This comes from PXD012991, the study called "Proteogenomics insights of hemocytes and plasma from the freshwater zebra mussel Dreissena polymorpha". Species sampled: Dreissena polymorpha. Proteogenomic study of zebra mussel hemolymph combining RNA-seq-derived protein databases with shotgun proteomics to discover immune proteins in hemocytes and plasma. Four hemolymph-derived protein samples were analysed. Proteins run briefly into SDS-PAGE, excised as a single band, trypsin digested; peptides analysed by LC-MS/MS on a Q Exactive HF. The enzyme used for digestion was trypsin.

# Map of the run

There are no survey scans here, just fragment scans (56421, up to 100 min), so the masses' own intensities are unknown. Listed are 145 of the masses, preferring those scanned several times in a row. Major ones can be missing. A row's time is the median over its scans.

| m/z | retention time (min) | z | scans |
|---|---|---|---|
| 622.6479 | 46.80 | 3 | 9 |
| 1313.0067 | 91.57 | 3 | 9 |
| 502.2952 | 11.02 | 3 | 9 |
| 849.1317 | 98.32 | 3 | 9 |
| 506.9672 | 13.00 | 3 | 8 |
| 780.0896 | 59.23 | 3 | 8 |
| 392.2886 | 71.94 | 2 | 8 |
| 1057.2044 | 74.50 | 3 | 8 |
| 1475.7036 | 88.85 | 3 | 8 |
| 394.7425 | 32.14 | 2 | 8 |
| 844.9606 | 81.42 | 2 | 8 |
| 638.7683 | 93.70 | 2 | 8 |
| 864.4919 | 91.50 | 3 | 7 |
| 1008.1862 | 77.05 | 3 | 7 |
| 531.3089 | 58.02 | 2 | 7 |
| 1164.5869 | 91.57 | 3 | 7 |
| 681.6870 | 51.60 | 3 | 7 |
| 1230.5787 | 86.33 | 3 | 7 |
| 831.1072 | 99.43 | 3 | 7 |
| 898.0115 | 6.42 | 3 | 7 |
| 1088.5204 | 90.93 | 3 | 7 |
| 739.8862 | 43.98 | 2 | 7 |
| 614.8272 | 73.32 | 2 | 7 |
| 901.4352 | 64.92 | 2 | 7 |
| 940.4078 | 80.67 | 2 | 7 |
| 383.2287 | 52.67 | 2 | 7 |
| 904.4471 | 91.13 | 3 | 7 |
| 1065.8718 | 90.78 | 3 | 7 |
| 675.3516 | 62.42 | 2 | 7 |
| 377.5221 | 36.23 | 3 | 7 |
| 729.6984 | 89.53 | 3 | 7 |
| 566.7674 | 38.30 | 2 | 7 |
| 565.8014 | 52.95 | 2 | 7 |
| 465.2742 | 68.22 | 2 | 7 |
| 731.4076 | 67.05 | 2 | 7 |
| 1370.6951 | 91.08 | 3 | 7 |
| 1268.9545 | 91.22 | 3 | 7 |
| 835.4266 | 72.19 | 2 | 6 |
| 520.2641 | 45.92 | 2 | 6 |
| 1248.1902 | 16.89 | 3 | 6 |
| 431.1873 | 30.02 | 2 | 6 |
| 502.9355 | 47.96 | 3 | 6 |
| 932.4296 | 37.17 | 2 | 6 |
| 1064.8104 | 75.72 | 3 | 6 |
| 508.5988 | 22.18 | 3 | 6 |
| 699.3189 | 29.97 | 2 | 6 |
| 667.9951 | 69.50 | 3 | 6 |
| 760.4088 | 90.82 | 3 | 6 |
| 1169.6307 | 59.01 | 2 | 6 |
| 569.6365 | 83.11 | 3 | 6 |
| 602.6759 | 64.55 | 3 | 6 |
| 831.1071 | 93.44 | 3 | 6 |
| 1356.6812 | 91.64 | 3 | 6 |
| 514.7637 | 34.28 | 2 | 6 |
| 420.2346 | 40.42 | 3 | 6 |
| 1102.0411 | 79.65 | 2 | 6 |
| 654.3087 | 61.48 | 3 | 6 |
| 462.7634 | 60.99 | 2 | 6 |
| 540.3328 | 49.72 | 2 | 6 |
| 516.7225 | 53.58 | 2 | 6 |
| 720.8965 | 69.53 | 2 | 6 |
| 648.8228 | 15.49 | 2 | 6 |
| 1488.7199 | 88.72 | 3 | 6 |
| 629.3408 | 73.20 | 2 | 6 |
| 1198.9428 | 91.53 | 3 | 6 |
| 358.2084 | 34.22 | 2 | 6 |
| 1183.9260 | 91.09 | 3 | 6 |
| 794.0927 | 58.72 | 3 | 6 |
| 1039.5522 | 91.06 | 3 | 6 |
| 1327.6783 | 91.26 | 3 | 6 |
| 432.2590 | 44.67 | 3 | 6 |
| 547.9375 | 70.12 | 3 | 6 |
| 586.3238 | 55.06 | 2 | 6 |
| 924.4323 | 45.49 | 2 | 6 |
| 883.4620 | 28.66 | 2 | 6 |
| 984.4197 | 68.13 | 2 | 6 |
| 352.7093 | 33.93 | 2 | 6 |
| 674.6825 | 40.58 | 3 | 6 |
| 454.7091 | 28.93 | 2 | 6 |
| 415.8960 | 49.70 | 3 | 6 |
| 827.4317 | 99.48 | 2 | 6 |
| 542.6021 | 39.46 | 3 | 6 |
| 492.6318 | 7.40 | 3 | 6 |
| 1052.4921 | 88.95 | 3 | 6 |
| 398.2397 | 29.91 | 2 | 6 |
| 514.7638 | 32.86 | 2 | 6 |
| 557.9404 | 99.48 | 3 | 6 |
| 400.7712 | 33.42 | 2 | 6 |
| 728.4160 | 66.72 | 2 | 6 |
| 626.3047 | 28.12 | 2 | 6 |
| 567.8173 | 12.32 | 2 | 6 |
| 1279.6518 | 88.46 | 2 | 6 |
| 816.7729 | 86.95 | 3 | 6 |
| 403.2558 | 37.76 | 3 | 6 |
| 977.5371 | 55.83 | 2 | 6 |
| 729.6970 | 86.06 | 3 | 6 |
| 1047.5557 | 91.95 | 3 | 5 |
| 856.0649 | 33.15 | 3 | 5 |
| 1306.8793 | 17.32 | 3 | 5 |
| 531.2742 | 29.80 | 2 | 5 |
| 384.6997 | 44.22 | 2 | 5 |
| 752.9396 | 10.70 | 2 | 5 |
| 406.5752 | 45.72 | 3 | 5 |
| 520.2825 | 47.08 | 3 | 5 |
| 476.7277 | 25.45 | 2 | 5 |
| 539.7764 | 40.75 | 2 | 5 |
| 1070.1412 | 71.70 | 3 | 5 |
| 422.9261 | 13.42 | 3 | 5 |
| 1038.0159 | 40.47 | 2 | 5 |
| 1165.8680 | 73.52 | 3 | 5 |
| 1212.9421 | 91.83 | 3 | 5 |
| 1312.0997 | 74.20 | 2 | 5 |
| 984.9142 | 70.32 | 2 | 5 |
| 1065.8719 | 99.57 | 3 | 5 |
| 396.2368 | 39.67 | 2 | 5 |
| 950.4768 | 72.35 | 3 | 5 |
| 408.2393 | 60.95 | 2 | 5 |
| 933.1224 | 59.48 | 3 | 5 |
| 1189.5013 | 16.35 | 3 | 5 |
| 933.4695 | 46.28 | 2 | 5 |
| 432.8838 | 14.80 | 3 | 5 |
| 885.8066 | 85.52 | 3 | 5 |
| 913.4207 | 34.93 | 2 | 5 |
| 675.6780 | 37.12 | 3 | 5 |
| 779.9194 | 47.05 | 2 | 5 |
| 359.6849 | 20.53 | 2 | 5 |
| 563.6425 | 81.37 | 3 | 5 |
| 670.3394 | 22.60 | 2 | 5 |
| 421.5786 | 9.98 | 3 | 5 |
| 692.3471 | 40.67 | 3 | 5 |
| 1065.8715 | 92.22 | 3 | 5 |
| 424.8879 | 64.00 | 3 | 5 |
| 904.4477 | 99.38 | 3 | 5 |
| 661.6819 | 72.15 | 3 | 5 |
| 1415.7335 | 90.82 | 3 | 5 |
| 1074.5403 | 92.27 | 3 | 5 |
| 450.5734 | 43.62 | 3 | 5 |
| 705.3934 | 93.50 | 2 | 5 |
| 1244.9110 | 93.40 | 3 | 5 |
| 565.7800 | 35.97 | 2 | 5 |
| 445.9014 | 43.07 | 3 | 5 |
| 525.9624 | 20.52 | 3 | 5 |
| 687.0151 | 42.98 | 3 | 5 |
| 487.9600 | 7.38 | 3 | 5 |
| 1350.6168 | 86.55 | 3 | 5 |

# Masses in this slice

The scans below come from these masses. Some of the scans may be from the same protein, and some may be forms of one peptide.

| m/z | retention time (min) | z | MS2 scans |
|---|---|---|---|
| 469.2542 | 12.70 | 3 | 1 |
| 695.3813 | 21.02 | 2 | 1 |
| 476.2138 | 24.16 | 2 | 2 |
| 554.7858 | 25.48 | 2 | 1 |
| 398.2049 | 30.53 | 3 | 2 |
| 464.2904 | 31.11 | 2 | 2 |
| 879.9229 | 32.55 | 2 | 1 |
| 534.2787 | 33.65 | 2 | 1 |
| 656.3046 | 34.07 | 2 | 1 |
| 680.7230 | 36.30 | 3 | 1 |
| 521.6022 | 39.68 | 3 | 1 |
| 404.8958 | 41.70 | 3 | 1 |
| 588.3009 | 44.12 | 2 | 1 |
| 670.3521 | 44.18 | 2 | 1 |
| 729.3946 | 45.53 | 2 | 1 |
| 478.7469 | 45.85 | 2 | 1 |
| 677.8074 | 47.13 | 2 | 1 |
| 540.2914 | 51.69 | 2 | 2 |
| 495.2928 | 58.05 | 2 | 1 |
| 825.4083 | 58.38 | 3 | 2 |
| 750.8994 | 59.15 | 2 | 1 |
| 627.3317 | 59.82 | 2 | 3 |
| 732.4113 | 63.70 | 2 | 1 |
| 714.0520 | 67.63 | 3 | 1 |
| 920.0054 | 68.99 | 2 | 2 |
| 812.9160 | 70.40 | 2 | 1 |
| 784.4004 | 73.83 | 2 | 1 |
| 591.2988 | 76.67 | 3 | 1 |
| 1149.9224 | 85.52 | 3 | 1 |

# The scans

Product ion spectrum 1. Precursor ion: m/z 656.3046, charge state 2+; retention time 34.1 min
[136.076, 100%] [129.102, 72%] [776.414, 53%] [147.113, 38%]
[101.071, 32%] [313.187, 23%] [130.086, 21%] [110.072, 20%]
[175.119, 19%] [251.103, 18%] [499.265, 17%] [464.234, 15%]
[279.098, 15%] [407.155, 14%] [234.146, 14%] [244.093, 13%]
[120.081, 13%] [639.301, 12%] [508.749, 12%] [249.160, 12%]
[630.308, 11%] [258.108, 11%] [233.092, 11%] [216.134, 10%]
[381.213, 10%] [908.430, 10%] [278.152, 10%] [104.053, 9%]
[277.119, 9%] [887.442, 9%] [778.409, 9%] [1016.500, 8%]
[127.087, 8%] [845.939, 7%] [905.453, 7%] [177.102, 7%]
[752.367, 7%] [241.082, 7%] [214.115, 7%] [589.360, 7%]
Peptide candidates:
* YDQEPSKWMK [0.99]
Fragment matches: 101.071 [immonium Q] | 104.053 [immonium M] | 129.102 [y1-H2O] | 130.086 [y1-NH3] | 136.076 [immonium Y] | 147.113 [y1] | 216.134 [internal SK] | 244.093 [internal DQ] | 251.103 [a2] | 258.108 [internal QE] | 278.152 [y2] | 279.098 [b2] | 313.187 [internal PSK] | 407.155 [b3] | 464.234 [y3] | 499.265 [internal PSKW] | 508.749 [y8-NH3^2] | 630.308 [internal PSKWM] | 776.414 [y6] | 887.442 [y7-H2O] | 905.453 [y7]

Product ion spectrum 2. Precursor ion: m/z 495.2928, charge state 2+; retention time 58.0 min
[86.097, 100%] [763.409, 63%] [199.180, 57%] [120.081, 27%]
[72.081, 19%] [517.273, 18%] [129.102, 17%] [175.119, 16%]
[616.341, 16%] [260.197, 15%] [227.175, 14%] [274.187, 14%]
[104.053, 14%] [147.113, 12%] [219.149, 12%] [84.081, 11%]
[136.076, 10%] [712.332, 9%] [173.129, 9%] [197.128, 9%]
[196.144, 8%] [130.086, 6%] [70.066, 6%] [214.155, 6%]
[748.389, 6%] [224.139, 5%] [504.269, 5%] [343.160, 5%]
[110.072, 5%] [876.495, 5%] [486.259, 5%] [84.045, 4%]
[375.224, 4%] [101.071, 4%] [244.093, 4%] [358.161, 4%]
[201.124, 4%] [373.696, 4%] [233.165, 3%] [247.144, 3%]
Peptide candidates:
* LIFVNEVR [0.99]
Fragment matches: 72.081 [immonium V] | 84.045 [immonium E-H2O] | 86.097 [immonium L/I] | 120.081 [immonium F] | 175.119 [y1] | 199.180 [a2] | 219.149 [internal FV-CO] | 227.175 [b2] | 244.093 [internal NE] | 247.144 [internal FV] | 274.187 [y2] | 343.160 [internal VNE] | 373.696 [y6-NH3^2] | 517.273 [y4] | 616.341 [y5] | 763.409 [y6] | 876.495 [y7]

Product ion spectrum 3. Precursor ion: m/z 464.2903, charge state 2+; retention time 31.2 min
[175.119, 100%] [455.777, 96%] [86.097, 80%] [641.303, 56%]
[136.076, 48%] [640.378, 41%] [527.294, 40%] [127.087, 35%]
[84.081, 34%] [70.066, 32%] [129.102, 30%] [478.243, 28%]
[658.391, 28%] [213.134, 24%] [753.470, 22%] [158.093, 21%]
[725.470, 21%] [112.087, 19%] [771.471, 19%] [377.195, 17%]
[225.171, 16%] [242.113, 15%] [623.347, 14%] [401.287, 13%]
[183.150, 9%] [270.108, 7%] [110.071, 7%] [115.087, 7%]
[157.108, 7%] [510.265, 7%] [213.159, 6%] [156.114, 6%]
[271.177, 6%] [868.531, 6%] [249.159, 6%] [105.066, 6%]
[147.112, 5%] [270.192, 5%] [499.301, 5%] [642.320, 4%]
Peptide candidates:
* RIQELLR [0.99]
Fragment matches: 86.097 [immonium L/I] | 112.087 [immonium R-NH3] | 157.108 [y1-H2O] | 158.093 [y1-NH3] | 175.119 [y1] | 270.192 [b2] | 271.177 [y2-NH3] | 401.287 [y3] | 455.777 [p-NH3^2] | 499.301 [a4] | 510.265 [b4-NH3] | 527.294 [b4] | 623.347 [b5-NH3] | 640.378 [b5] | 658.391 [y5] | 771.471 [y6]

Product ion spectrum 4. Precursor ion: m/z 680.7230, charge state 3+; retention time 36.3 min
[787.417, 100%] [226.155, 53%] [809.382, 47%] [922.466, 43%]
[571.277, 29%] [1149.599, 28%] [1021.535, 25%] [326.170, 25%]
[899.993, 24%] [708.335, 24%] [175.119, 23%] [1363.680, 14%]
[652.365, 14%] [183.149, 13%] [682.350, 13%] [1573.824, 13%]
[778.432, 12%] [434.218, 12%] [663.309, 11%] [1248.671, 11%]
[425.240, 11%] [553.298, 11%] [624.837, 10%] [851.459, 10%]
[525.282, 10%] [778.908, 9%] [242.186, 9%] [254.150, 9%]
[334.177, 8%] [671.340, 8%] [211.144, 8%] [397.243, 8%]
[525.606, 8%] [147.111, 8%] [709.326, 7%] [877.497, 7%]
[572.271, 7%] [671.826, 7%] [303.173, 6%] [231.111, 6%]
Peptide candidates:
* IKPKPIDVQVITHHMQR [0.99]
Fragment matches: 175.119 [y1] | 183.149 [internal PI-CO] | 211.144 [internal PI] | 226.155 [internal KP] | 242.186 [b2] | 303.173 [y2] | 326.170 [internal PID] | 425.240 [internal PIDV] | 434.218 [y3] | 553.298 [internal PIDVQ] | 571.277 [y4] | 624.837 [y10^2] | 652.365 [internal PIDVQV] | 682.350 [y11^2] | 708.335 [y5] | 778.908 [y13-NH3^2] | 787.417 [y13^2] | 809.382 [y6] | 851.459 [y14^2] | 899.993 [y15^2] | 922.466 [y7] | 1021.535 [y8] | 1149.599 [y9] | 1248.671 [y10] | 1363.680 [y11] | 1573.824 [y13]

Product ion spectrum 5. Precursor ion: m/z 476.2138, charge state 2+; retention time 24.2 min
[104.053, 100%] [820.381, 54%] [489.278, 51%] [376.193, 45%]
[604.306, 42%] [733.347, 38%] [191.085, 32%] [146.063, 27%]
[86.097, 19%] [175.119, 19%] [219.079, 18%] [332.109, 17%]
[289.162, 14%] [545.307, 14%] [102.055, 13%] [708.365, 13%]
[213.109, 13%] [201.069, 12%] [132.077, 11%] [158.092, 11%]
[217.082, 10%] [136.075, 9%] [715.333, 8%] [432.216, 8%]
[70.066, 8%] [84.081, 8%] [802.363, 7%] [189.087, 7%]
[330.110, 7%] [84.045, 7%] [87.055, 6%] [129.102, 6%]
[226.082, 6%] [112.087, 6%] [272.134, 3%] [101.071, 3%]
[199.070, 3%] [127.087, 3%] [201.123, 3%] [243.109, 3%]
Peptide candidates:
* MSEDLSGGR [0.99]
Fragment matches: 84.045 [immonium E-H2O] | 86.097 [immonium L/I] | 102.055 [immonium E] | 104.053 [immonium M] | 112.087 [immonium R-NH3] | 158.092 [y1-NH3] | 175.119 [y1] | 189.087 [internal SE-CO] | 191.085 [a2] | 199.070 [internal SE-H2O] | 201.069 [b2-H2O] | 201.123 [internal LS] | 217.082 [internal SE] | 219.079 [b2] | 272.134 [y3-NH3] | 289.162 [y3] | 330.110 [b3-H2O] | 332.109 [internal SED] | 376.193 [y4] | 489.278 [y5] | 604.306 [y6] | 715.333 [y7-H2O] | 733.347 [y7] | 802.363 [y8-H2O] | 820.381 [y8]

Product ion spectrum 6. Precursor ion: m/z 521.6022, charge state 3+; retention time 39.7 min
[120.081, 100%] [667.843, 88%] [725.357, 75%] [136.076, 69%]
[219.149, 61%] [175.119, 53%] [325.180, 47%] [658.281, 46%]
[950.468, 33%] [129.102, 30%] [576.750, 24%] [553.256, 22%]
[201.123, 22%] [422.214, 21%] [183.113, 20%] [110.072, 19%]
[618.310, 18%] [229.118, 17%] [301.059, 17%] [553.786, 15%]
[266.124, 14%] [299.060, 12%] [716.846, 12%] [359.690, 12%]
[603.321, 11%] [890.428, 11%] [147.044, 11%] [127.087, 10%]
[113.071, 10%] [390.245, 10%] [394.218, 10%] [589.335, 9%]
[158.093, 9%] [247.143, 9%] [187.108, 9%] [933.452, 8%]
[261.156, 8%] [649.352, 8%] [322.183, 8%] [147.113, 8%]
Peptide candidates:
* LDVERPSYSNLNR [0.99]
Fragment matches: 136.076 [immonium Y] | 158.093 [y1-NH3] | 175.119 [y1] | 201.123 [a2] | 229.118 [b2] | 553.786 [y9^2] | 603.321 [y5] | 618.310 [y10^2] | 667.843 [y11^2] | 716.846 [y12-NH3^2] | 725.357 [y12^2] | 950.468 [y8]

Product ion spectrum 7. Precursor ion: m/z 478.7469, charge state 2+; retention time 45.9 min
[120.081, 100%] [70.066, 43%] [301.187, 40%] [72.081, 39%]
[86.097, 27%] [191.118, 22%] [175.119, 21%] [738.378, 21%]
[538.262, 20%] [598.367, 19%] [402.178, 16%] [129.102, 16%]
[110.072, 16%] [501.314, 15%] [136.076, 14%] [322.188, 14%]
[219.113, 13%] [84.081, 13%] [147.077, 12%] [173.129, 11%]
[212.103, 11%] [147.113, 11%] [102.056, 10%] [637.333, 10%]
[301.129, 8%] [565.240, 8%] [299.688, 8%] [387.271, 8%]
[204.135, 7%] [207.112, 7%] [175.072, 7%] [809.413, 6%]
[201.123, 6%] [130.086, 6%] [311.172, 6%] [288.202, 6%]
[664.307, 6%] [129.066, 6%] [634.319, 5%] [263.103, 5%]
Peptide candidates:
* FATVSEFR [0.99]
Fragment matches: 72.081 [immonium V] | 102.056 [immonium E] | 120.081 [immonium F] | 173.129 [internal TV-CO] | 175.119 [y1] | 191.118 [a2] | 201.123 [internal TV] | 219.113 [b2] | 322.188 [y2] | 538.262 [y4] | 637.333 [y5] | 738.378 [y6] | 809.413 [y7]

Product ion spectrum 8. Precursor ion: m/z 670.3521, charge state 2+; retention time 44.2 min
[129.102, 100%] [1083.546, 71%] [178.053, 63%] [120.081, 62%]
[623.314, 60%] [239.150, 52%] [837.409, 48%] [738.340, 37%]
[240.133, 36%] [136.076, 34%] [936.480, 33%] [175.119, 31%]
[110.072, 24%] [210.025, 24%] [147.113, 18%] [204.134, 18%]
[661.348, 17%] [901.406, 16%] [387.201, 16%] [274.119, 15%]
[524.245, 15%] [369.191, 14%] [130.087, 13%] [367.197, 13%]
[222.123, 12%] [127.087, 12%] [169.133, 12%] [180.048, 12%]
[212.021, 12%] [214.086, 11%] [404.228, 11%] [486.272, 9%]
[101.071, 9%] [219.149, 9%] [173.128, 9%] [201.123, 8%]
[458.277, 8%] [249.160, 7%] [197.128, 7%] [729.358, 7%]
Peptide candidates:
* QKFVVDVGYER [0.99]
Fragment matches: 101.071 [a1] | 120.081 [immonium F] | 136.076 [immonium Y] | 175.119 [y1] | 239.150 [b2-H2O] | 240.133 [b2-NH3] | 387.201 [b3-NH3] | 404.228 [b3] | 486.272 [b4-NH3] | 524.245 [y4] | 623.314 [y5] | 661.348 [p-H2O^2] | 738.340 [y6] | 837.409 [y7] | 936.480 [y8] | 1083.546 [y9]

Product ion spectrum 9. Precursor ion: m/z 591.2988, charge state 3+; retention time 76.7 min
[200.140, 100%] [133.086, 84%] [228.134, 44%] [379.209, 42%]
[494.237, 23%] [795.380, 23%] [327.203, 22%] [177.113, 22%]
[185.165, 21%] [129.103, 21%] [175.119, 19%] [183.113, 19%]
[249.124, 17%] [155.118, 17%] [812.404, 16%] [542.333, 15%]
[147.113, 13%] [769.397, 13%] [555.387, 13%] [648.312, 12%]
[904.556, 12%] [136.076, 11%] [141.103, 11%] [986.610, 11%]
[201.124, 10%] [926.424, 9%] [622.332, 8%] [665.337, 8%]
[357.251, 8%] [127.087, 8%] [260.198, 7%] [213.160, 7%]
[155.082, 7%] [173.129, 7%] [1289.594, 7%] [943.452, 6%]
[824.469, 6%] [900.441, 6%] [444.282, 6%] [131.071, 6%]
Peptide candidates:
* NIVLSGGSTMFK(carb)DFGR [0.90]
Fragment matches: 173.129 [internal LS-CO] | 175.119 [y1] | 183.113 [internal LS-H2O] | 185.165 [internal IV-CO] | 200.140 [a2] | 201.124 [internal LS] | 213.160 [internal IV] | 228.134 [b2] | 327.203 [b3] | 379.209 [y3] | 494.237 [y4] | 648.312 [y5-NH3] | 665.337 [y5] | 795.380 [y6-NH3] | 812.404 [y6] | 926.424 [y7-NH3] | 943.452 [y7]

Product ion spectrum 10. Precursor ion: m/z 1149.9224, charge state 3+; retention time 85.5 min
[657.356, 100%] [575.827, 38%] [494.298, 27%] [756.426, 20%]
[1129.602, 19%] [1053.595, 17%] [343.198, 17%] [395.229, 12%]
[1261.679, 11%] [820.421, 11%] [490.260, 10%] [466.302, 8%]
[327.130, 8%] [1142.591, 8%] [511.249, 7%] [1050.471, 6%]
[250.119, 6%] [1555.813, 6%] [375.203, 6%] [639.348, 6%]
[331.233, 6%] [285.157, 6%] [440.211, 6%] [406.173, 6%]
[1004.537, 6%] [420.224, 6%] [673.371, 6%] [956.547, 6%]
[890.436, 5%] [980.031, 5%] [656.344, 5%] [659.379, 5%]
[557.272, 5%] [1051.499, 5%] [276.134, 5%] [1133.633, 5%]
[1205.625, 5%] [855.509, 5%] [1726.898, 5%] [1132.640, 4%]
Peptide candidates:
* QIQFVDWC(cam)PTGFKIGIN(deam)YQPPTVVPGGDLAK as its M+1 isotope [0.35]
* QIQ(deam)FVDWC(cam)PTGFKIGINYQPPTVVPGGDLAK as its M+1 isotope [0.15]
* QIQFVDWC(cam)PTGFKIGINYQPPTVVPGGDLAK as its M+2 isotope [0.15]
* Q(deam)IQFVDWC(cam)PTGFKIGINYQPPTVVPGGDLAK as its M+1 isotope [0.10]
* none of these [0.25]
The 1 Da shift has two readings: isotope or deamidation.
Fragment matches (best match): 276.134 [internal QF] | 327.130 [internal PGGD] | 331.233 [y3] | 375.203 [internal QFV] | 395.229 [internal PPTV] | 440.211 [internal PGGDL] | 494.298 [internal PPTVV] | 511.249 [internal PGGDLA] | 575.827 [y12^2] | 639.348 [y7-H2O] | 657.356 [y7] | 756.426 [y8] | 956.547 [y10] | 1053.595 [y11] | 1132.640 [y12-H2O] | 1133.633 [y12-NH3] | 1261.679 [y13-NH3] | 1726.898 [y17]

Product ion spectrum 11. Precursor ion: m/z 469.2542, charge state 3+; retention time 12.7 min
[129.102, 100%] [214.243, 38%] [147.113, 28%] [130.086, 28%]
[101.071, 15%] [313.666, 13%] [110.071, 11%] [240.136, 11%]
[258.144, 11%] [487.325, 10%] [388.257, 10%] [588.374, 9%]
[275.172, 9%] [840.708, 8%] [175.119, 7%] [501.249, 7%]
Peptide candidates:
* KREEM(ox)QTVLQK [0.99]
Fragment matches: 101.071 [immonium Q] | 129.102 [y1-H2O] | 130.086 [y1-NH3] | 147.113 [y1] | 258.144 [y2-NH3] | 275.172 [y2] | 388.257 [y3] | 487.325 [y4] | 588.374 [y5]

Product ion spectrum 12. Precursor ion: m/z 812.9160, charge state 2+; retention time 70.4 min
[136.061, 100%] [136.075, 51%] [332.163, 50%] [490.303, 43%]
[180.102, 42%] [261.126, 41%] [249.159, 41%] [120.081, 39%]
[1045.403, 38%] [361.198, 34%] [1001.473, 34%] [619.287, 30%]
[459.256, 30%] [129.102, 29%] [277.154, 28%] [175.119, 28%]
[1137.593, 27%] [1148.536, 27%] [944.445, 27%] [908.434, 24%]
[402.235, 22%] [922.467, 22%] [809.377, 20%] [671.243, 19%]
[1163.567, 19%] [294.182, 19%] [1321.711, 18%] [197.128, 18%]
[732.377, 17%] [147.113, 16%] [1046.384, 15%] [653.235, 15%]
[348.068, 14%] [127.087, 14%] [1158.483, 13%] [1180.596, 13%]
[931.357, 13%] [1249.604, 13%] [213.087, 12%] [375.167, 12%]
Peptide candidates:
* YLVNNLTSDDPVFK [0.90]
Fragment matches: 120.081 [immonium F] | 129.102 [y1-H2O] | 136.075 [immonium Y] | 147.113 [y1] | 249.159 [a2] | 277.154 [b2] | 294.182 [y2] | 490.303 [y4] | 908.434 [y8] | 1249.604 [y11]
Probably co-isolated: EMHGESPYNIMFGPDIC(cam)GPGTK/3 at m/z 813.03, with 402.235 [y4] | 459.256 [y5] | 619.287 [y6] | 671.243 [b6] | 931.357 [b8] | 944.445 [y9] | 1001.473 [y10] | 1045.403 [b9] | 1148.536 [y11] | 1158.483 [b10]

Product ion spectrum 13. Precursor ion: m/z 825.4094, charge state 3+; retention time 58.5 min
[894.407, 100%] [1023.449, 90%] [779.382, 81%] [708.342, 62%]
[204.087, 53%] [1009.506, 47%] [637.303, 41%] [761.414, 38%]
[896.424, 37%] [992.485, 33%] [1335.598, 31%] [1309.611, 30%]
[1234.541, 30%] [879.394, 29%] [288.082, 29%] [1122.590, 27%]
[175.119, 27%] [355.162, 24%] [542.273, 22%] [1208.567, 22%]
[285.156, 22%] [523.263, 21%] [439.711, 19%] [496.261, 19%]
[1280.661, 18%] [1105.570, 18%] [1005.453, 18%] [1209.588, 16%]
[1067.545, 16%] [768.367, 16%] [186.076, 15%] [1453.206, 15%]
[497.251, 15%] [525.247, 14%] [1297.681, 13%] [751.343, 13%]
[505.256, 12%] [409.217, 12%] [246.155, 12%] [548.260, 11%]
Peptide candidates:
* QLYHPEQLITGK(carb)EDAANNYAR [0.90]
Fragment matches: 175.119 [y1] | 246.155 [y2] | 355.162 [internal PEQ] | 409.217 [y3] | 439.711 [b7-H2O^2] | 505.256 [b8^2] | 523.263 [y4] | 525.247 [b4-NH3] | 542.273 [b4] | 637.303 [y5] | 708.342 [y6] | 751.343 [b6-NH3] | 768.367 [b6] | 779.382 [y7] | 879.394 [b7-NH3] | 894.407 [y8] | 896.424 [b7] | 992.485 [b8-NH3] | 1009.506 [b8] | 1023.449 [y9] | 1105.570 [b9-NH3] | 1122.590 [b9] | 1234.541 [y11-NH3] | 1280.661 [b11] | 1335.598 [y12-NH3]

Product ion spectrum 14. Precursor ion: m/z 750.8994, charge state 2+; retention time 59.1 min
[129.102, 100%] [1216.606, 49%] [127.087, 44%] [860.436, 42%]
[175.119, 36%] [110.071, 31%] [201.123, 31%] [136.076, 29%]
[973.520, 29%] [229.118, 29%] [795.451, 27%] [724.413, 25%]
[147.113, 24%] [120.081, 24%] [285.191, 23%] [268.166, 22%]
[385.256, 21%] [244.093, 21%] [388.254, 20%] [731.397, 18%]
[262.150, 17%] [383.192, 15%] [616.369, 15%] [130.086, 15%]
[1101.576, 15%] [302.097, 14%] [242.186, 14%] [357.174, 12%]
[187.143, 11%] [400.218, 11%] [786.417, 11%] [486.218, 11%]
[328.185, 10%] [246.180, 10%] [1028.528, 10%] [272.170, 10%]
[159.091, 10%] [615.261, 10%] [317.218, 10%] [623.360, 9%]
Peptide candidates:
* LK(carb)DQIEDIDAAVK [0.85]
* none of these [0.15]
Fragment matches: 129.102 [y1-H2O] | 130.086 [y1-NH3] | 147.113 [y1] | 246.180 [y2] | 268.166 [b2-NH3] | 285.191 [b2] | 317.218 [y3] | 357.174 [internal DQI] | 383.192 [b3-NH3] | 388.254 [y4] | 400.218 [b3] | 486.218 [internal DQIE] | 616.369 [y6] | 731.397 [y7] | 860.436 [y8] | 973.520 [y9] | 1101.576 [y10] | 1216.606 [y11]

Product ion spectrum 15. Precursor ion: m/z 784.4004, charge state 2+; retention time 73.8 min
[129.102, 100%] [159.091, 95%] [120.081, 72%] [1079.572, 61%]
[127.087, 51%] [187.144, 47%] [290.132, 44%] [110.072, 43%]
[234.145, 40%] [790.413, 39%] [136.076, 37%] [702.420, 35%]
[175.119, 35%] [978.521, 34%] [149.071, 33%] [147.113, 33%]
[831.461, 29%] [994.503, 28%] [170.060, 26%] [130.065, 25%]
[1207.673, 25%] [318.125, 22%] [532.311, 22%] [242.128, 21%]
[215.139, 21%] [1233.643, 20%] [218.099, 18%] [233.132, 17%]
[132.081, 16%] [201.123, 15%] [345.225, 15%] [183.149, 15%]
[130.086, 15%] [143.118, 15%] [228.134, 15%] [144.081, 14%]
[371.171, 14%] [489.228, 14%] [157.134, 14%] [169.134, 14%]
Peptide candidates:
* WMK(carb)TFEGLNAISK [0.85]
* none of these [0.15]
Fragment matches: 120.081 [immonium F] | 129.102 [y1-H2O] | 130.086 [y1-NH3] | 147.113 [y1] | 159.091 [immonium W] | 201.123 [internal IS] | 228.134 [internal LN] | 234.145 [y2] | 290.132 [a2] | 318.125 [b2] | 489.228 [b3] | 532.311 [y5] | 702.420 [y7] | 831.461 [y8] | 978.521 [y9] | 1079.572 [y10] | 1233.643 [y11-NH3]

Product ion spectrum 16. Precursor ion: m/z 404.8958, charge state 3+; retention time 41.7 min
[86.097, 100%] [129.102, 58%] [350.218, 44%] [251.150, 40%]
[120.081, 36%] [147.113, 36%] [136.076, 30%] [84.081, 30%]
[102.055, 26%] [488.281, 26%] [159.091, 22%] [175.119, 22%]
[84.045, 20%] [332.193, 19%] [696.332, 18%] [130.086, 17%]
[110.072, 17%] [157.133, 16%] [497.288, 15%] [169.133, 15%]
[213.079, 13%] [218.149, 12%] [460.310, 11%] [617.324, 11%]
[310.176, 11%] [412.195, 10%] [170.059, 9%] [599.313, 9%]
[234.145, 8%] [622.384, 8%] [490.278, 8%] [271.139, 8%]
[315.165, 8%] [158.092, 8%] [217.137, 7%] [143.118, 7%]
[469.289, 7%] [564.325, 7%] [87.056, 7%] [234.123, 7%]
Peptide candidates:
* LHVFVEGVNAK [0.99]
Fragment matches: 84.045 [immonium E-H2O] | 84.081 [immonium K-NH3] | 86.097 [immonium L/I] | 87.056 [immonium N] | 102.055 [immonium E] | 110.072 [immonium H] | 120.081 [immonium F] | 129.102 [y1-H2O] | 130.086 [y1-NH3] | 147.113 [y1] | 218.149 [y2] | 251.150 [b2] | 271.139 [internal GVN] | 315.165 [y3-NH3] | 332.193 [y3] | 350.218 [b3] | 469.289 [a4] | 488.281 [y5] | 497.288 [b4] | 599.313 [y6-H2O] | 617.324 [y6]

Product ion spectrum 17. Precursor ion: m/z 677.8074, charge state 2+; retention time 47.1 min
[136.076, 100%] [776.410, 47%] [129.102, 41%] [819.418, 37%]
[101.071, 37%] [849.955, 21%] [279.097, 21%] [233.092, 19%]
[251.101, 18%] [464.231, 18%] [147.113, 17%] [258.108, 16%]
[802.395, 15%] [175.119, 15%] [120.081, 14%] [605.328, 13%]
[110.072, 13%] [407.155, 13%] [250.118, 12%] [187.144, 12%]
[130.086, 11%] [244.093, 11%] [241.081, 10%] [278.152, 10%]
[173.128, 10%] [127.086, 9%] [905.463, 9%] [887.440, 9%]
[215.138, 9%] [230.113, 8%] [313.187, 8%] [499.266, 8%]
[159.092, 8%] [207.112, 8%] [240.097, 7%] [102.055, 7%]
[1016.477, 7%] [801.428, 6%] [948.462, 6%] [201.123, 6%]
Compared with scan 1, this peptide measures about 43.01 Da heavier. Recurring here: scan 1's b2, b3, y1, y2 and y3. Moved by the same mass: scan 1's y6 to 819.418, y7 to 948.462.
Peptide candidates:
* YDQEPSK(carb)WMK [0.90]
Fragment matches: 101.071 [immonium Q] | 102.055 [immonium E] | 129.102 [y1-H2O] | 130.086 [y1-NH3] | 136.076 [immonium Y] | 147.113 [y1] | 159.092 [immonium W] | 230.113 [internal QE-CO] | 240.097 [internal QE-H2O] | 244.093 [internal DQ] | 251.101 [a2] | 258.108 [internal QE] | 278.152 [y2] | 279.097 [b2] | 407.155 [b3] | 464.231 [y3] | 802.395 [y6-NH3] | 819.418 [y6] | 948.462 [y7]

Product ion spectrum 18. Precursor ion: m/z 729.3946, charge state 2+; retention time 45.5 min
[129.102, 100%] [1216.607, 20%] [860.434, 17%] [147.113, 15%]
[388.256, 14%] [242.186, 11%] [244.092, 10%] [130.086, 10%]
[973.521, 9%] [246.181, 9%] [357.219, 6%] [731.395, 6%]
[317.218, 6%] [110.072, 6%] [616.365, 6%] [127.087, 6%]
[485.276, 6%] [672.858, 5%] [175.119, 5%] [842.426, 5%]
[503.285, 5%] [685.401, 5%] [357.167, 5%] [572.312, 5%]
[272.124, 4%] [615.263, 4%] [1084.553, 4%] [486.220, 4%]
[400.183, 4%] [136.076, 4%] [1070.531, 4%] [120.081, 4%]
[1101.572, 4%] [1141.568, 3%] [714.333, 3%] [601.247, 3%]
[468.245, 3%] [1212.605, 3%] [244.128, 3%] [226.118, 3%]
Compared with scan 14, the neutral mass is about 43.01 Da lighter. Recurring here: that scan's y3, y4, y6, y7, y8, y9, y10 and y11. Shifted by that mass: that scan's b2 to 242.186.
Peptide candidates:
* LKDQIEDIDAAVK [0.99]
Fragment matches: 129.102 [y1-H2O] | 130.086 [y1-NH3] | 147.113 [y1] | 242.186 [b2] | 244.092 [internal DQ] | 244.128 [internal KD] | 246.181 [y2] | 317.218 [y3] | 357.219 [b3] | 388.256 [y4] | 468.245 [b4-NH3] | 485.276 [b4] | 486.220 [internal DQIE] | 503.285 [y5] | 616.365 [y6] | 672.858 [y12^2] | 731.395 [y7] | 842.426 [b7] | 860.434 [y8] | 973.521 [y9] | 1070.531 [b9] | 1084.553 [y10-NH3] | 1101.572 [y10] | 1141.568 [b10] | 1212.605 [b11] | 1216.607 [y11]

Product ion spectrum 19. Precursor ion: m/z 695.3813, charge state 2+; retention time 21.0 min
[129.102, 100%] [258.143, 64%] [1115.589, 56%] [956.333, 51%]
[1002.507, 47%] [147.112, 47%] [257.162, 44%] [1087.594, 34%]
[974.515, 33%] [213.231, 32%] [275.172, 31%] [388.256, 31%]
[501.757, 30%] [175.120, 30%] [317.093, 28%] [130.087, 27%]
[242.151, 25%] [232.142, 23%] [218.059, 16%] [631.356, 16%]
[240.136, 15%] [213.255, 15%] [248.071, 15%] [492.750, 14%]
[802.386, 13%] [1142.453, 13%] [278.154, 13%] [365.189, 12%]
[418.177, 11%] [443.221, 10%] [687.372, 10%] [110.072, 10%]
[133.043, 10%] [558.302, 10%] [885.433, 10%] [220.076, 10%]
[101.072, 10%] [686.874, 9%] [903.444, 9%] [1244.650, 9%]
Against scan 11, the neutral mass is about 15.99 Da lighter. The peaks in common include that scan's y1, y2 and y3.
Peptide candidates:
* KREEMQTVLQK [0.99]
Fragment matches: 101.072 [immonium Q] | 129.102 [y1-H2O] | 130.087 [y1-NH3] | 147.112 [y1] | 242.151 [internal LQ] | 257.162 [y2-H2O] | 258.143 [y2-NH3] | 275.172 [y2] | 388.256 [y3] | 443.221 [b7-H2O^2] | 492.750 [b8-H2O^2] | 501.757 [b8^2] | 558.302 [b9^2] | 686.874 [p-NH3^2] | 687.372 [p-NH3^2+i] | 802.386 [b6] | 885.433 [b7-H2O] | 903.444 [b7] | 974.515 [a8] | 1002.507 [b8] | 1087.594 [a9] | 1115.589 [b9]

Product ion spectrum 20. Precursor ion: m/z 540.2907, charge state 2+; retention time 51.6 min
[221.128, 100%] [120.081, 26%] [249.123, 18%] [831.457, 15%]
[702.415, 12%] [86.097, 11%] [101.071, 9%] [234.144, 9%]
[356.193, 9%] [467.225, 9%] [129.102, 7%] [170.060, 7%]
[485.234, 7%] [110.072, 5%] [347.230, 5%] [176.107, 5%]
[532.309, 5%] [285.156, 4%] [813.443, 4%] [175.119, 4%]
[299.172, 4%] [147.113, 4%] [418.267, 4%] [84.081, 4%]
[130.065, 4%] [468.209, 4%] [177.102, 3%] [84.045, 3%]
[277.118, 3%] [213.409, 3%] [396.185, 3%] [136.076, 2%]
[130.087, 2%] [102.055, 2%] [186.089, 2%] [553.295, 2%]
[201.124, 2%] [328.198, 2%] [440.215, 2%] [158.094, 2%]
Relative to scan 15, the neutral mass is about 488.22 Da lighter. Shared peaks include that scan's y1, y2, y5, y7 and y8.
Peptide candidates:
* TFEGLNAISK [0.99]
Fragment matches: 84.045 [immonium E-H2O] | 84.081 [immonium K-NH3] | 86.097 [immonium L/I] | 102.055 [immonium E] | 120.081 [immonium F] | 129.102 [y1-H2O] | 130.087 [y1-NH3] | 147.113 [y1] | 186.089 [internal NA] | 201.124 [internal IS] | 221.128 [a2] | 234.144 [y2] | 249.123 [b2] | 277.118 [internal FE] | 285.156 [internal GLN] | 299.172 [internal LNA] | 347.230 [y3] | 356.193 [internal GLNA] | 418.267 [y4] | 532.309 [y5] | 702.415 [y7] | 813.443 [y8-H2O] | 831.457 [y8]

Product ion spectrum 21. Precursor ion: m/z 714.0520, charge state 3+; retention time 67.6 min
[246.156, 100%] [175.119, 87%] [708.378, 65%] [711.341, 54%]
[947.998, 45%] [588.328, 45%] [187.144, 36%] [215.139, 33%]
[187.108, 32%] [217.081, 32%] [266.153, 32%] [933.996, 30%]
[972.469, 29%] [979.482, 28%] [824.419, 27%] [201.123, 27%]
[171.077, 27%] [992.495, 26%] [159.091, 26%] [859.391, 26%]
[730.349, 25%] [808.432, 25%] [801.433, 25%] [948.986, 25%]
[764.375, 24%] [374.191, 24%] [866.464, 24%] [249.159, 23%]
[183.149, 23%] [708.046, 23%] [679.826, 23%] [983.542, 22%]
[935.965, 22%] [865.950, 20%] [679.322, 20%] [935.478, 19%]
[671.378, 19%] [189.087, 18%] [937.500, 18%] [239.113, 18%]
Peptide candidates:
* GPVREGDILTLLESEREAR [0.99]
Fragment matches: 175.119 [y1] | 187.144 [internal LT-CO] | 189.087 [internal ES-CO] | 215.139 [internal LT] | 217.081 [internal ES] | 246.156 [y2] | 266.153 [y4^2] | 374.191 [y6^2] | 708.046 [p-H2O^3] | 708.378 [p-NH3^3] | 711.341 [b7] | 730.349 [y6-NH3] | 801.433 [y14^2] | 824.419 [b8] | 859.391 [y7-NH3] | 865.950 [y15^2] | 935.478 [y16-NH3^2] | 947.998 [b17^2] | 972.469 [y8-NH3]

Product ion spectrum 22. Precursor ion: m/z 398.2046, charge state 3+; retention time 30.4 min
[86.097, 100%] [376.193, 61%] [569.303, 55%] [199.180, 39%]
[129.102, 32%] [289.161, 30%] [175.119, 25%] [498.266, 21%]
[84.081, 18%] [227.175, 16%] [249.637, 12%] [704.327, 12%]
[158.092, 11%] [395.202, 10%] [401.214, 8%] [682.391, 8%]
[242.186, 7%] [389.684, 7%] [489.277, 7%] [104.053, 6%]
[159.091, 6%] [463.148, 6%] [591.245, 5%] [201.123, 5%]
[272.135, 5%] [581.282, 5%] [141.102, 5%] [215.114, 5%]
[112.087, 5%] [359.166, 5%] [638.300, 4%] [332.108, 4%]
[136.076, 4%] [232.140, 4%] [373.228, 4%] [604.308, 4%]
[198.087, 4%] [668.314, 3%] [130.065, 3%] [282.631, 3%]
Against scan 5, this peptide measures about 241.18 Da heavier. Shared peaks include that scan's y1, y3, y4, y5 and y6.
Peptide candidates:
* LKMSEDLSGGR [0.98]
Fragment matches: 84.081 [immonium K-NH3] | 86.097 [immonium L/I] | 104.053 [immonium M] | 112.087 [immonium R-NH3] | 158.092 [y1-NH3] | 175.119 [y1] | 201.123 [internal LS] | 215.114 [y2-NH3] | 232.140 [y2] | 242.186 [b2] | 272.135 [y3-NH3] | 289.161 [y3] | 332.108 [internal SED] | 359.166 [y4-NH3] | 373.228 [b3] | 376.193 [y4] | 463.148 [internal MSED] | 489.277 [y5] | 604.308 [y6] | 704.327 [b6]
Probably co-isolated: IIAPPER/2 at m/z 398.24, with 227.175 [b2] | 401.214 [y3] | 498.266 [y4] | 569.303 [y5] | 682.391 [y6]

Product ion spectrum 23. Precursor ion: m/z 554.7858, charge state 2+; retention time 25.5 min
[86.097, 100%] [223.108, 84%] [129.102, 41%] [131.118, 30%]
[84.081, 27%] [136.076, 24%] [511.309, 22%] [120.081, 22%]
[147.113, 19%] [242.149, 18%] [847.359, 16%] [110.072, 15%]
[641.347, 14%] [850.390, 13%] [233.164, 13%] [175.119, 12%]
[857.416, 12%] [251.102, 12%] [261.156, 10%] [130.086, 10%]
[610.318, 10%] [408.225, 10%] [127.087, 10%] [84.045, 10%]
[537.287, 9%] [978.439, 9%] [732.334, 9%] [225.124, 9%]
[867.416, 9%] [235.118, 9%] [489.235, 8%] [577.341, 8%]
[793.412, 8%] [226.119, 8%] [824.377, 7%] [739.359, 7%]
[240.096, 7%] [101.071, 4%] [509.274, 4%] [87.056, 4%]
Peptide candidates:
* LQQETTFNK [0.99]
Fragment matches: 84.045 [immonium E-H2O] | 84.081 [immonium K-NH3] | 86.097 [immonium L/I] | 87.056 [immonium N] | 101.071 [immonium Q] | 120.081 [immonium F] | 129.102 [y1-H2O] | 130.086 [y1-NH3] | 147.113 [y1] | 225.124 [b2-NH3] | 242.149 [b2] | 261.156 [y2] | 408.225 [y3] | 489.235 [y8-H2O^2] | 509.274 [y4] | 610.318 [y5] | 739.359 [y6] | 850.390 [y7-NH3] | 867.416 [y7] | 978.439 [y8-NH3]

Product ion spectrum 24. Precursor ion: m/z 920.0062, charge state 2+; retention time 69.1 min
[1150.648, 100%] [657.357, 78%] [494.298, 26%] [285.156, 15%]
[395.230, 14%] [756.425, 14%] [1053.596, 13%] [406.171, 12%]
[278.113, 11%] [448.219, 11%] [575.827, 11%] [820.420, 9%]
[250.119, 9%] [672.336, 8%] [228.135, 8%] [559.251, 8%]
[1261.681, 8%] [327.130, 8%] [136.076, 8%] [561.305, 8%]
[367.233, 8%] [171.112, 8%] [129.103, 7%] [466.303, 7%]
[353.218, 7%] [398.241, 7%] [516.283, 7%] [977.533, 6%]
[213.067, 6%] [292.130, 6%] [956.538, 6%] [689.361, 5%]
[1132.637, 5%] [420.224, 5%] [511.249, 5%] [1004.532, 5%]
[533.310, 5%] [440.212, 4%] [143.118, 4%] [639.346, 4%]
Peptide candidates:
* IGINYQPPTVVPGGDLAK [0.90]
Fragment matches: 129.103 [y1-H2O] | 136.076 [immonium Y] | 143.118 [a2] | 171.112 [b2] | 228.135 [internal IN] | 250.119 [internal NY-CO] | 278.113 [internal NY] | 285.156 [internal GIN] | 292.130 [internal YQ] | 327.130 [internal PGGD] | 353.218 [internal VVPG] | 395.230 [internal PPTV] | 398.241 [b4] | 406.171 [internal NYQ] | 440.212 [internal PGGDL] | 448.219 [internal GINY] | 494.298 [internal PPTVV] | 511.249 [internal PGGDLA] | 533.310 [a5] | 561.305 [b5] | 575.827 [y12^2] | 639.346 [y7-H2O] | 657.357 [y7] | 672.336 [b6-NH3] | 689.361 [b6] | 756.425 [y8] | 956.538 [y10] | 1053.596 [y11] | 1132.637 [y12-H2O] | 1150.648 [y12]

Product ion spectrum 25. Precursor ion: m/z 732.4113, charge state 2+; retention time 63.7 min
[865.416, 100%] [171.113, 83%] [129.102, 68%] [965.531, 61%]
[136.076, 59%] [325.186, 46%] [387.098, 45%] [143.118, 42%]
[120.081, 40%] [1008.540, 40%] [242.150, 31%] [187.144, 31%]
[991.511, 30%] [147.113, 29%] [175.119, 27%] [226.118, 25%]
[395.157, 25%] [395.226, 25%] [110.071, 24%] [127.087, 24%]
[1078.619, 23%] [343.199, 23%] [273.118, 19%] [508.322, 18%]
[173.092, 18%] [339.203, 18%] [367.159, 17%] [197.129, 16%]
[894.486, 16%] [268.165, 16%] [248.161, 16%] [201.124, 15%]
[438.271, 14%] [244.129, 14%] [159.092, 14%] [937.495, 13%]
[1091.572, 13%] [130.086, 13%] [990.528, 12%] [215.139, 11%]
Peptide candidates:
* VAATIAEEK(carb)LFTK [0.85]
* none of these [0.15]
Fragment matches: 120.081 [immonium F] | 129.102 [y1-H2O] | 130.086 [y1-NH3] | 143.118 [a2] | 147.113 [y1] | 171.113 [b2] | 173.092 [internal AT] | 187.144 [internal TI-CO] | 197.129 [internal TI-H2O] | 215.139 [internal TI] | 226.118 [internal AAT-H2O] | 242.150 [b3] | 244.129 [internal AAT] | 248.161 [y2] | 325.186 [b4-H2O] | 343.199 [b4] | 395.226 [y3] | 438.271 [b5-H2O] | 508.322 [y4] | 937.495 [y7] | 990.528 [y8-H2O] | 991.511 [y8-NH3] | 1008.540 [y8]

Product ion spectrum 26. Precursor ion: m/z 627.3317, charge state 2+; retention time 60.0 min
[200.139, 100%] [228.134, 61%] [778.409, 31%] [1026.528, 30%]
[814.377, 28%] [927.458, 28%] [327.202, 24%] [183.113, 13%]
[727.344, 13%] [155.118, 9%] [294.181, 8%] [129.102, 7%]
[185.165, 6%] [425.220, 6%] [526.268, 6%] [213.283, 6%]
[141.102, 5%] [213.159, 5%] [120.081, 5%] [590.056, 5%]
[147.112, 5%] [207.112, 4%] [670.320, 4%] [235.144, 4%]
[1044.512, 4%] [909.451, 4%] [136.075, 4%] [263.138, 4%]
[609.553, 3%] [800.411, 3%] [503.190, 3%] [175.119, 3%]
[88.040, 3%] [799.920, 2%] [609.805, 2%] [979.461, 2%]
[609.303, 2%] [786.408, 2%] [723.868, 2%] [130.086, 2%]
Against scan 9, the neutral mass is about 518.23 Da lighter. The peaks in common include that scan's b2 and b3. Moved by the same mass: that scan's y5 to 147.112 (y1 here), y6 to 294.181 (y2 here), y7 to 425.220 (y3 here).
Peptide candidates:
* NIVLSGGSTMFK [0.99]
Fragment matches: 120.081 [immonium F] | 129.102 [y1-H2O] | 130.086 [y1-NH3] | 147.112 [y1] | 185.165 [internal IV-CO] | 200.139 [a2] | 213.159 [internal IV] | 228.134 [b2] | 294.181 [y2] | 327.202 [b3] | 425.220 [y3] | 526.268 [y4] | 670.320 [y6] | 727.344 [y7] | 814.377 [y8] | 909.451 [y9-H2O] | 927.458 [y9] | 1026.528 [y10]

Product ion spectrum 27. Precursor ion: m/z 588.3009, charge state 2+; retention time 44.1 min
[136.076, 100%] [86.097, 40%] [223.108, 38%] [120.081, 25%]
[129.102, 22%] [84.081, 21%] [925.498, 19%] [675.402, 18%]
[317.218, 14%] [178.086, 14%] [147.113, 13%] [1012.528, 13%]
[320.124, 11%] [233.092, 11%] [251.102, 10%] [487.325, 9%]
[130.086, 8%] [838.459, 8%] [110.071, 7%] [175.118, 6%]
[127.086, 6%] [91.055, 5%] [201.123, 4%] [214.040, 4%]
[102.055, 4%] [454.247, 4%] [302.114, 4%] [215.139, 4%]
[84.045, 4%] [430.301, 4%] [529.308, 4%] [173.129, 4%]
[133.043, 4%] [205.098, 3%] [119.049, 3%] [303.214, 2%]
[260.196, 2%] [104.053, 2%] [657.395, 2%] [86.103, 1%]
Peptide candidates:
* YSSYSTGIGLK [0.99]
Fragment matches: 84.081 [immonium K-NH3] | 86.097 [immonium L/I] | 129.102 [y1-H2O] | 130.086 [y1-NH3] | 136.076 [immonium Y] | 147.113 [y1] | 223.108 [a2] | 233.092 [b2-H2O] | 251.102 [b2] | 260.196 [y2] | 317.218 [y3] | 320.124 [b3-H2O] | 430.301 [y4] | 454.247 [y9-H2O^2] | 487.325 [y5] | 657.395 [y7-H2O] | 675.402 [y7] | 838.459 [y8] | 925.498 [y9] | 1012.528 [y10]

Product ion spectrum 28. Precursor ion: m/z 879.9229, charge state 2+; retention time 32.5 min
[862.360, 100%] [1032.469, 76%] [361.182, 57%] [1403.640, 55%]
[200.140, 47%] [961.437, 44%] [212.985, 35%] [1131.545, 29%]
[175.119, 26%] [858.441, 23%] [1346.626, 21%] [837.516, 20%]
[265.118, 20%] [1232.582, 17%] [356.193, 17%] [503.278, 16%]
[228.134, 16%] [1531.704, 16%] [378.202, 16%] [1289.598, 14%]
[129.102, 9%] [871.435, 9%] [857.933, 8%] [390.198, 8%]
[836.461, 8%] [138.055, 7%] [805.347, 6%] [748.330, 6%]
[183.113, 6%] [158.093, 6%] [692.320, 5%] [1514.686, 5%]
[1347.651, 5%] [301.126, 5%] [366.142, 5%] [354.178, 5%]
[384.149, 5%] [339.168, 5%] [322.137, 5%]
Peptide candidates:
* NLQGGGTVAVGGGTNDGER [0.99]
Fragment matches: 158.093 [y1-NH3] | 175.119 [y1] | 200.140 [a2] | 228.134 [b2] | 339.168 [b3-NH3] | 356.193 [b3] | 361.182 [y3] | 748.330 [y7] | 805.347 [y8] | 862.360 [y9] | 961.437 [y10] | 1032.469 [y11] | 1131.545 [y12] | 1232.582 [y13] | 1289.598 [y14] | 1346.626 [y15] | 1403.640 [y16] | 1514.686 [y17-NH3] | 1531.704 [y17]

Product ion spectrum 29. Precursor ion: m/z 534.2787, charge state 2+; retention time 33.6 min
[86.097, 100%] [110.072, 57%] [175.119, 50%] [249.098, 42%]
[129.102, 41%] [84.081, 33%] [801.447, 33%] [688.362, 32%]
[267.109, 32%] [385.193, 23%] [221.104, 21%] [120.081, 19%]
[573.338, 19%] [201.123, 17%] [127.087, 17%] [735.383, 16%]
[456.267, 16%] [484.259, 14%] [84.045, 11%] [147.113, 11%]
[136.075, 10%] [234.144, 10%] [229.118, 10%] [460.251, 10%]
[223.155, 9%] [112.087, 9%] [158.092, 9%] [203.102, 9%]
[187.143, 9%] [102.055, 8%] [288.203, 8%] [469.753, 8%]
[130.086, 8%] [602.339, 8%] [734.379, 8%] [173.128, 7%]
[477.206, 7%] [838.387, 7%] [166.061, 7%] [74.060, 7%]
Peptide candidates:
* EHIDLVADR [0.99]
Fragment matches: 84.045 [immonium E-H2O] | 86.097 [immonium L/I] | 102.055 [a1] | 110.072 [immonium H] | 112.087 [immonium R-NH3] | 158.092 [y1-NH3] | 175.119 [y1] | 201.123 [internal ID-CO] | 229.118 [internal ID] | 249.098 [b2-H2O] | 267.109 [b2] | 460.251 [y4] | 469.753 [y8^2] | 477.206 [b4-H2O] | 573.338 [y5] | 688.362 [y6] | 801.447 [y7]

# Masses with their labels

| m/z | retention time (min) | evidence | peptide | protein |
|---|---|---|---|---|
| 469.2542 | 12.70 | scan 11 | KREEM(ox)QTVLQK | Large ribosomal subunit protein eL36 (A0A9D4DAZ4) |
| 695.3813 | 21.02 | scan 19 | KREEMQTVLQK | Large ribosomal subunit protein eL36 (A0A9D4DAZ4) |
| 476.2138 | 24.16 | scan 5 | MSEDLSGGR | Actin-related protein 3 (A0A9D4C722) |
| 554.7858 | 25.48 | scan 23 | LQQETTFNK | Sema domain-containing protein (A0A9D4MFJ9) |
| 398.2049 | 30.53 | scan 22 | LKMSEDLSGGR | Actin-related protein 3 (A0A9D4C722) |
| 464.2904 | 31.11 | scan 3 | RIQELLR | Large ribosomal subunit protein eL36 (A0A9D4DAZ4) |
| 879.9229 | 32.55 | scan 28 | NLQGGGTVAVGGGTNDGER | Aldehyde dehydrogenase (A0A9D4S0V5) |
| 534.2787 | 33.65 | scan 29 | EHIDLVADR | Tubulin alpha chain (A0A9D4HCW2) |
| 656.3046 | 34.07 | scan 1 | YDQEPSKWMK | Actin-related protein 3 (A0A9D4C722) |
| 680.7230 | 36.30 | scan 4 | IKPKPIDVQVITHHMQR | Actin-related protein 3 (A0A9D4C722) |
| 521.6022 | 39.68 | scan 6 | LDVERPSYSNLNR | Tubulin alpha chain (A0A9D4HCW2) |
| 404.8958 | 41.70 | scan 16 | LHVFVEGVNAK | Exocyst complex component 1 (A0A9D4KBF1) |
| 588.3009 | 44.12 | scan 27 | YSSYSTGIGLK | Xylose isomerase (A0A9D4E6C1) |
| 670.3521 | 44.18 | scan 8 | QKFVVDVGYER | Actin-related protein 3 (A0A9D4C722) |
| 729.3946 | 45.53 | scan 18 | LKDQIEDIDAAVK | Transcriptional coactivator p15 (PC4) C-terminal domain-containing protein (A0A9D4DBH5) |
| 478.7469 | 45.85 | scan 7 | FATVSEFR | Transcriptional coactivator p15 (PC4) C-terminal domain-containing protein (A0A9D4DBH5) |
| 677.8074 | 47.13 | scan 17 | YDQEPSK(carb)WMK | Actin-related protein 3 (A0A9D4C722) |
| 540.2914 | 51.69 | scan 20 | TFEGLNAISK | Actin-related protein 3 (A0A9D4C722) |
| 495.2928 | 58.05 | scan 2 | LIFVNEVR | Sema domain-containing protein (A0A9D4MFJ9) |
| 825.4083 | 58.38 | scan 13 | QLYHPEQLITGK(carb)EDAANNYAR | Tubulin alpha chain (A0A9D4HCW2) |
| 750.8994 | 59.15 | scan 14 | LK(carb)DQIEDIDAAVK | Transcriptional coactivator p15 (PC4) C-terminal domain-containing protein (A0A9D4DBH5) |
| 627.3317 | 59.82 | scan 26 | NIVLSGGSTMFK | Actin-related protein 3 (A0A9D4C722) |
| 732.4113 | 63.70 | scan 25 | VAATIAEEK(carb)LFTK | Xylose isomerase (A0A9D4E6C1) |
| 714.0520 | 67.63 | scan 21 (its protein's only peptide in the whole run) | GPVREGDILTLLESEREAR | Small ribosomal subunit protein eS28 (A0A9D3Y9P8) (rests on one peptide) |
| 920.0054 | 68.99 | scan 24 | IGINYQPPTVVPGGDLAK | Tubulin alpha chain (A0A9D4HCW2) |
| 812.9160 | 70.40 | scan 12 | YLVNNLTSDDPVFK | non-specific serine/threonine protein kinase (A0A9D4QVS6) |
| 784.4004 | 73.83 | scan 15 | WMK(carb)TFEGLNAISK | Actin-related protein 3 (A0A9D4C722) |
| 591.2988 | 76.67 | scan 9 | NIVLSGGSTMFK(carb)DFGR | Actin-related protein 3 (A0A9D4C722) |
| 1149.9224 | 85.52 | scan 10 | QIQFVDWC(cam)PTGFKIGIN(deam)YQPPTVVPGGDLAK as its M+1 isotope (uncertain) | Tubulin alpha chain (A0A9D4HCW2) |

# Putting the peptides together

- Scans 1, 4, 5, 8, 9, 15, 17, 20, 22 and 26: 9 peptides of Actin-related protein 3 (DPMN_061012, A0A9D4C722). These scans cover residues 245-275, 318-333 and 347-374 of its 418 residues.
- Scans 2 and 23: 2 peptides of Sema domain-containing protein (DPMN_000298, A0A9D4MFJ9). These scans cover residues 1762-1769 and 1802-1810 of its 1857 residues.
- Scans 3, 11 and 19: 2 peptides of Large ribosomal subunit protein eL36 (DPMN_048300, A0A9D4DAZ4). These scans cover residues 59-65 and 89-99 of its 108 residues.
- Scans 6, 10, 13, 24 and 29: 5 peptides of Tubulin alpha chain (DPMN_057971, A0A9D4HCW2). These scans cover residues 86-106, 114-122, 218-230 and 341-371 of its 453 residues.
- Scans 7, 14 and 18: 2 peptides of Transcriptional coactivator p15 (PC4) C-terminal domain-containing protein (DPMN_048374, A0A9D4DBH5). These scans cover residues 87-94 and 128-140 of its 143 residues.
- Scans 25 and 27: 2 peptides of Xylose isomerase (DPMN_174955, A0A9D4E6C1). These scans cover residues 135-147 and 153-163 of its 202 residues.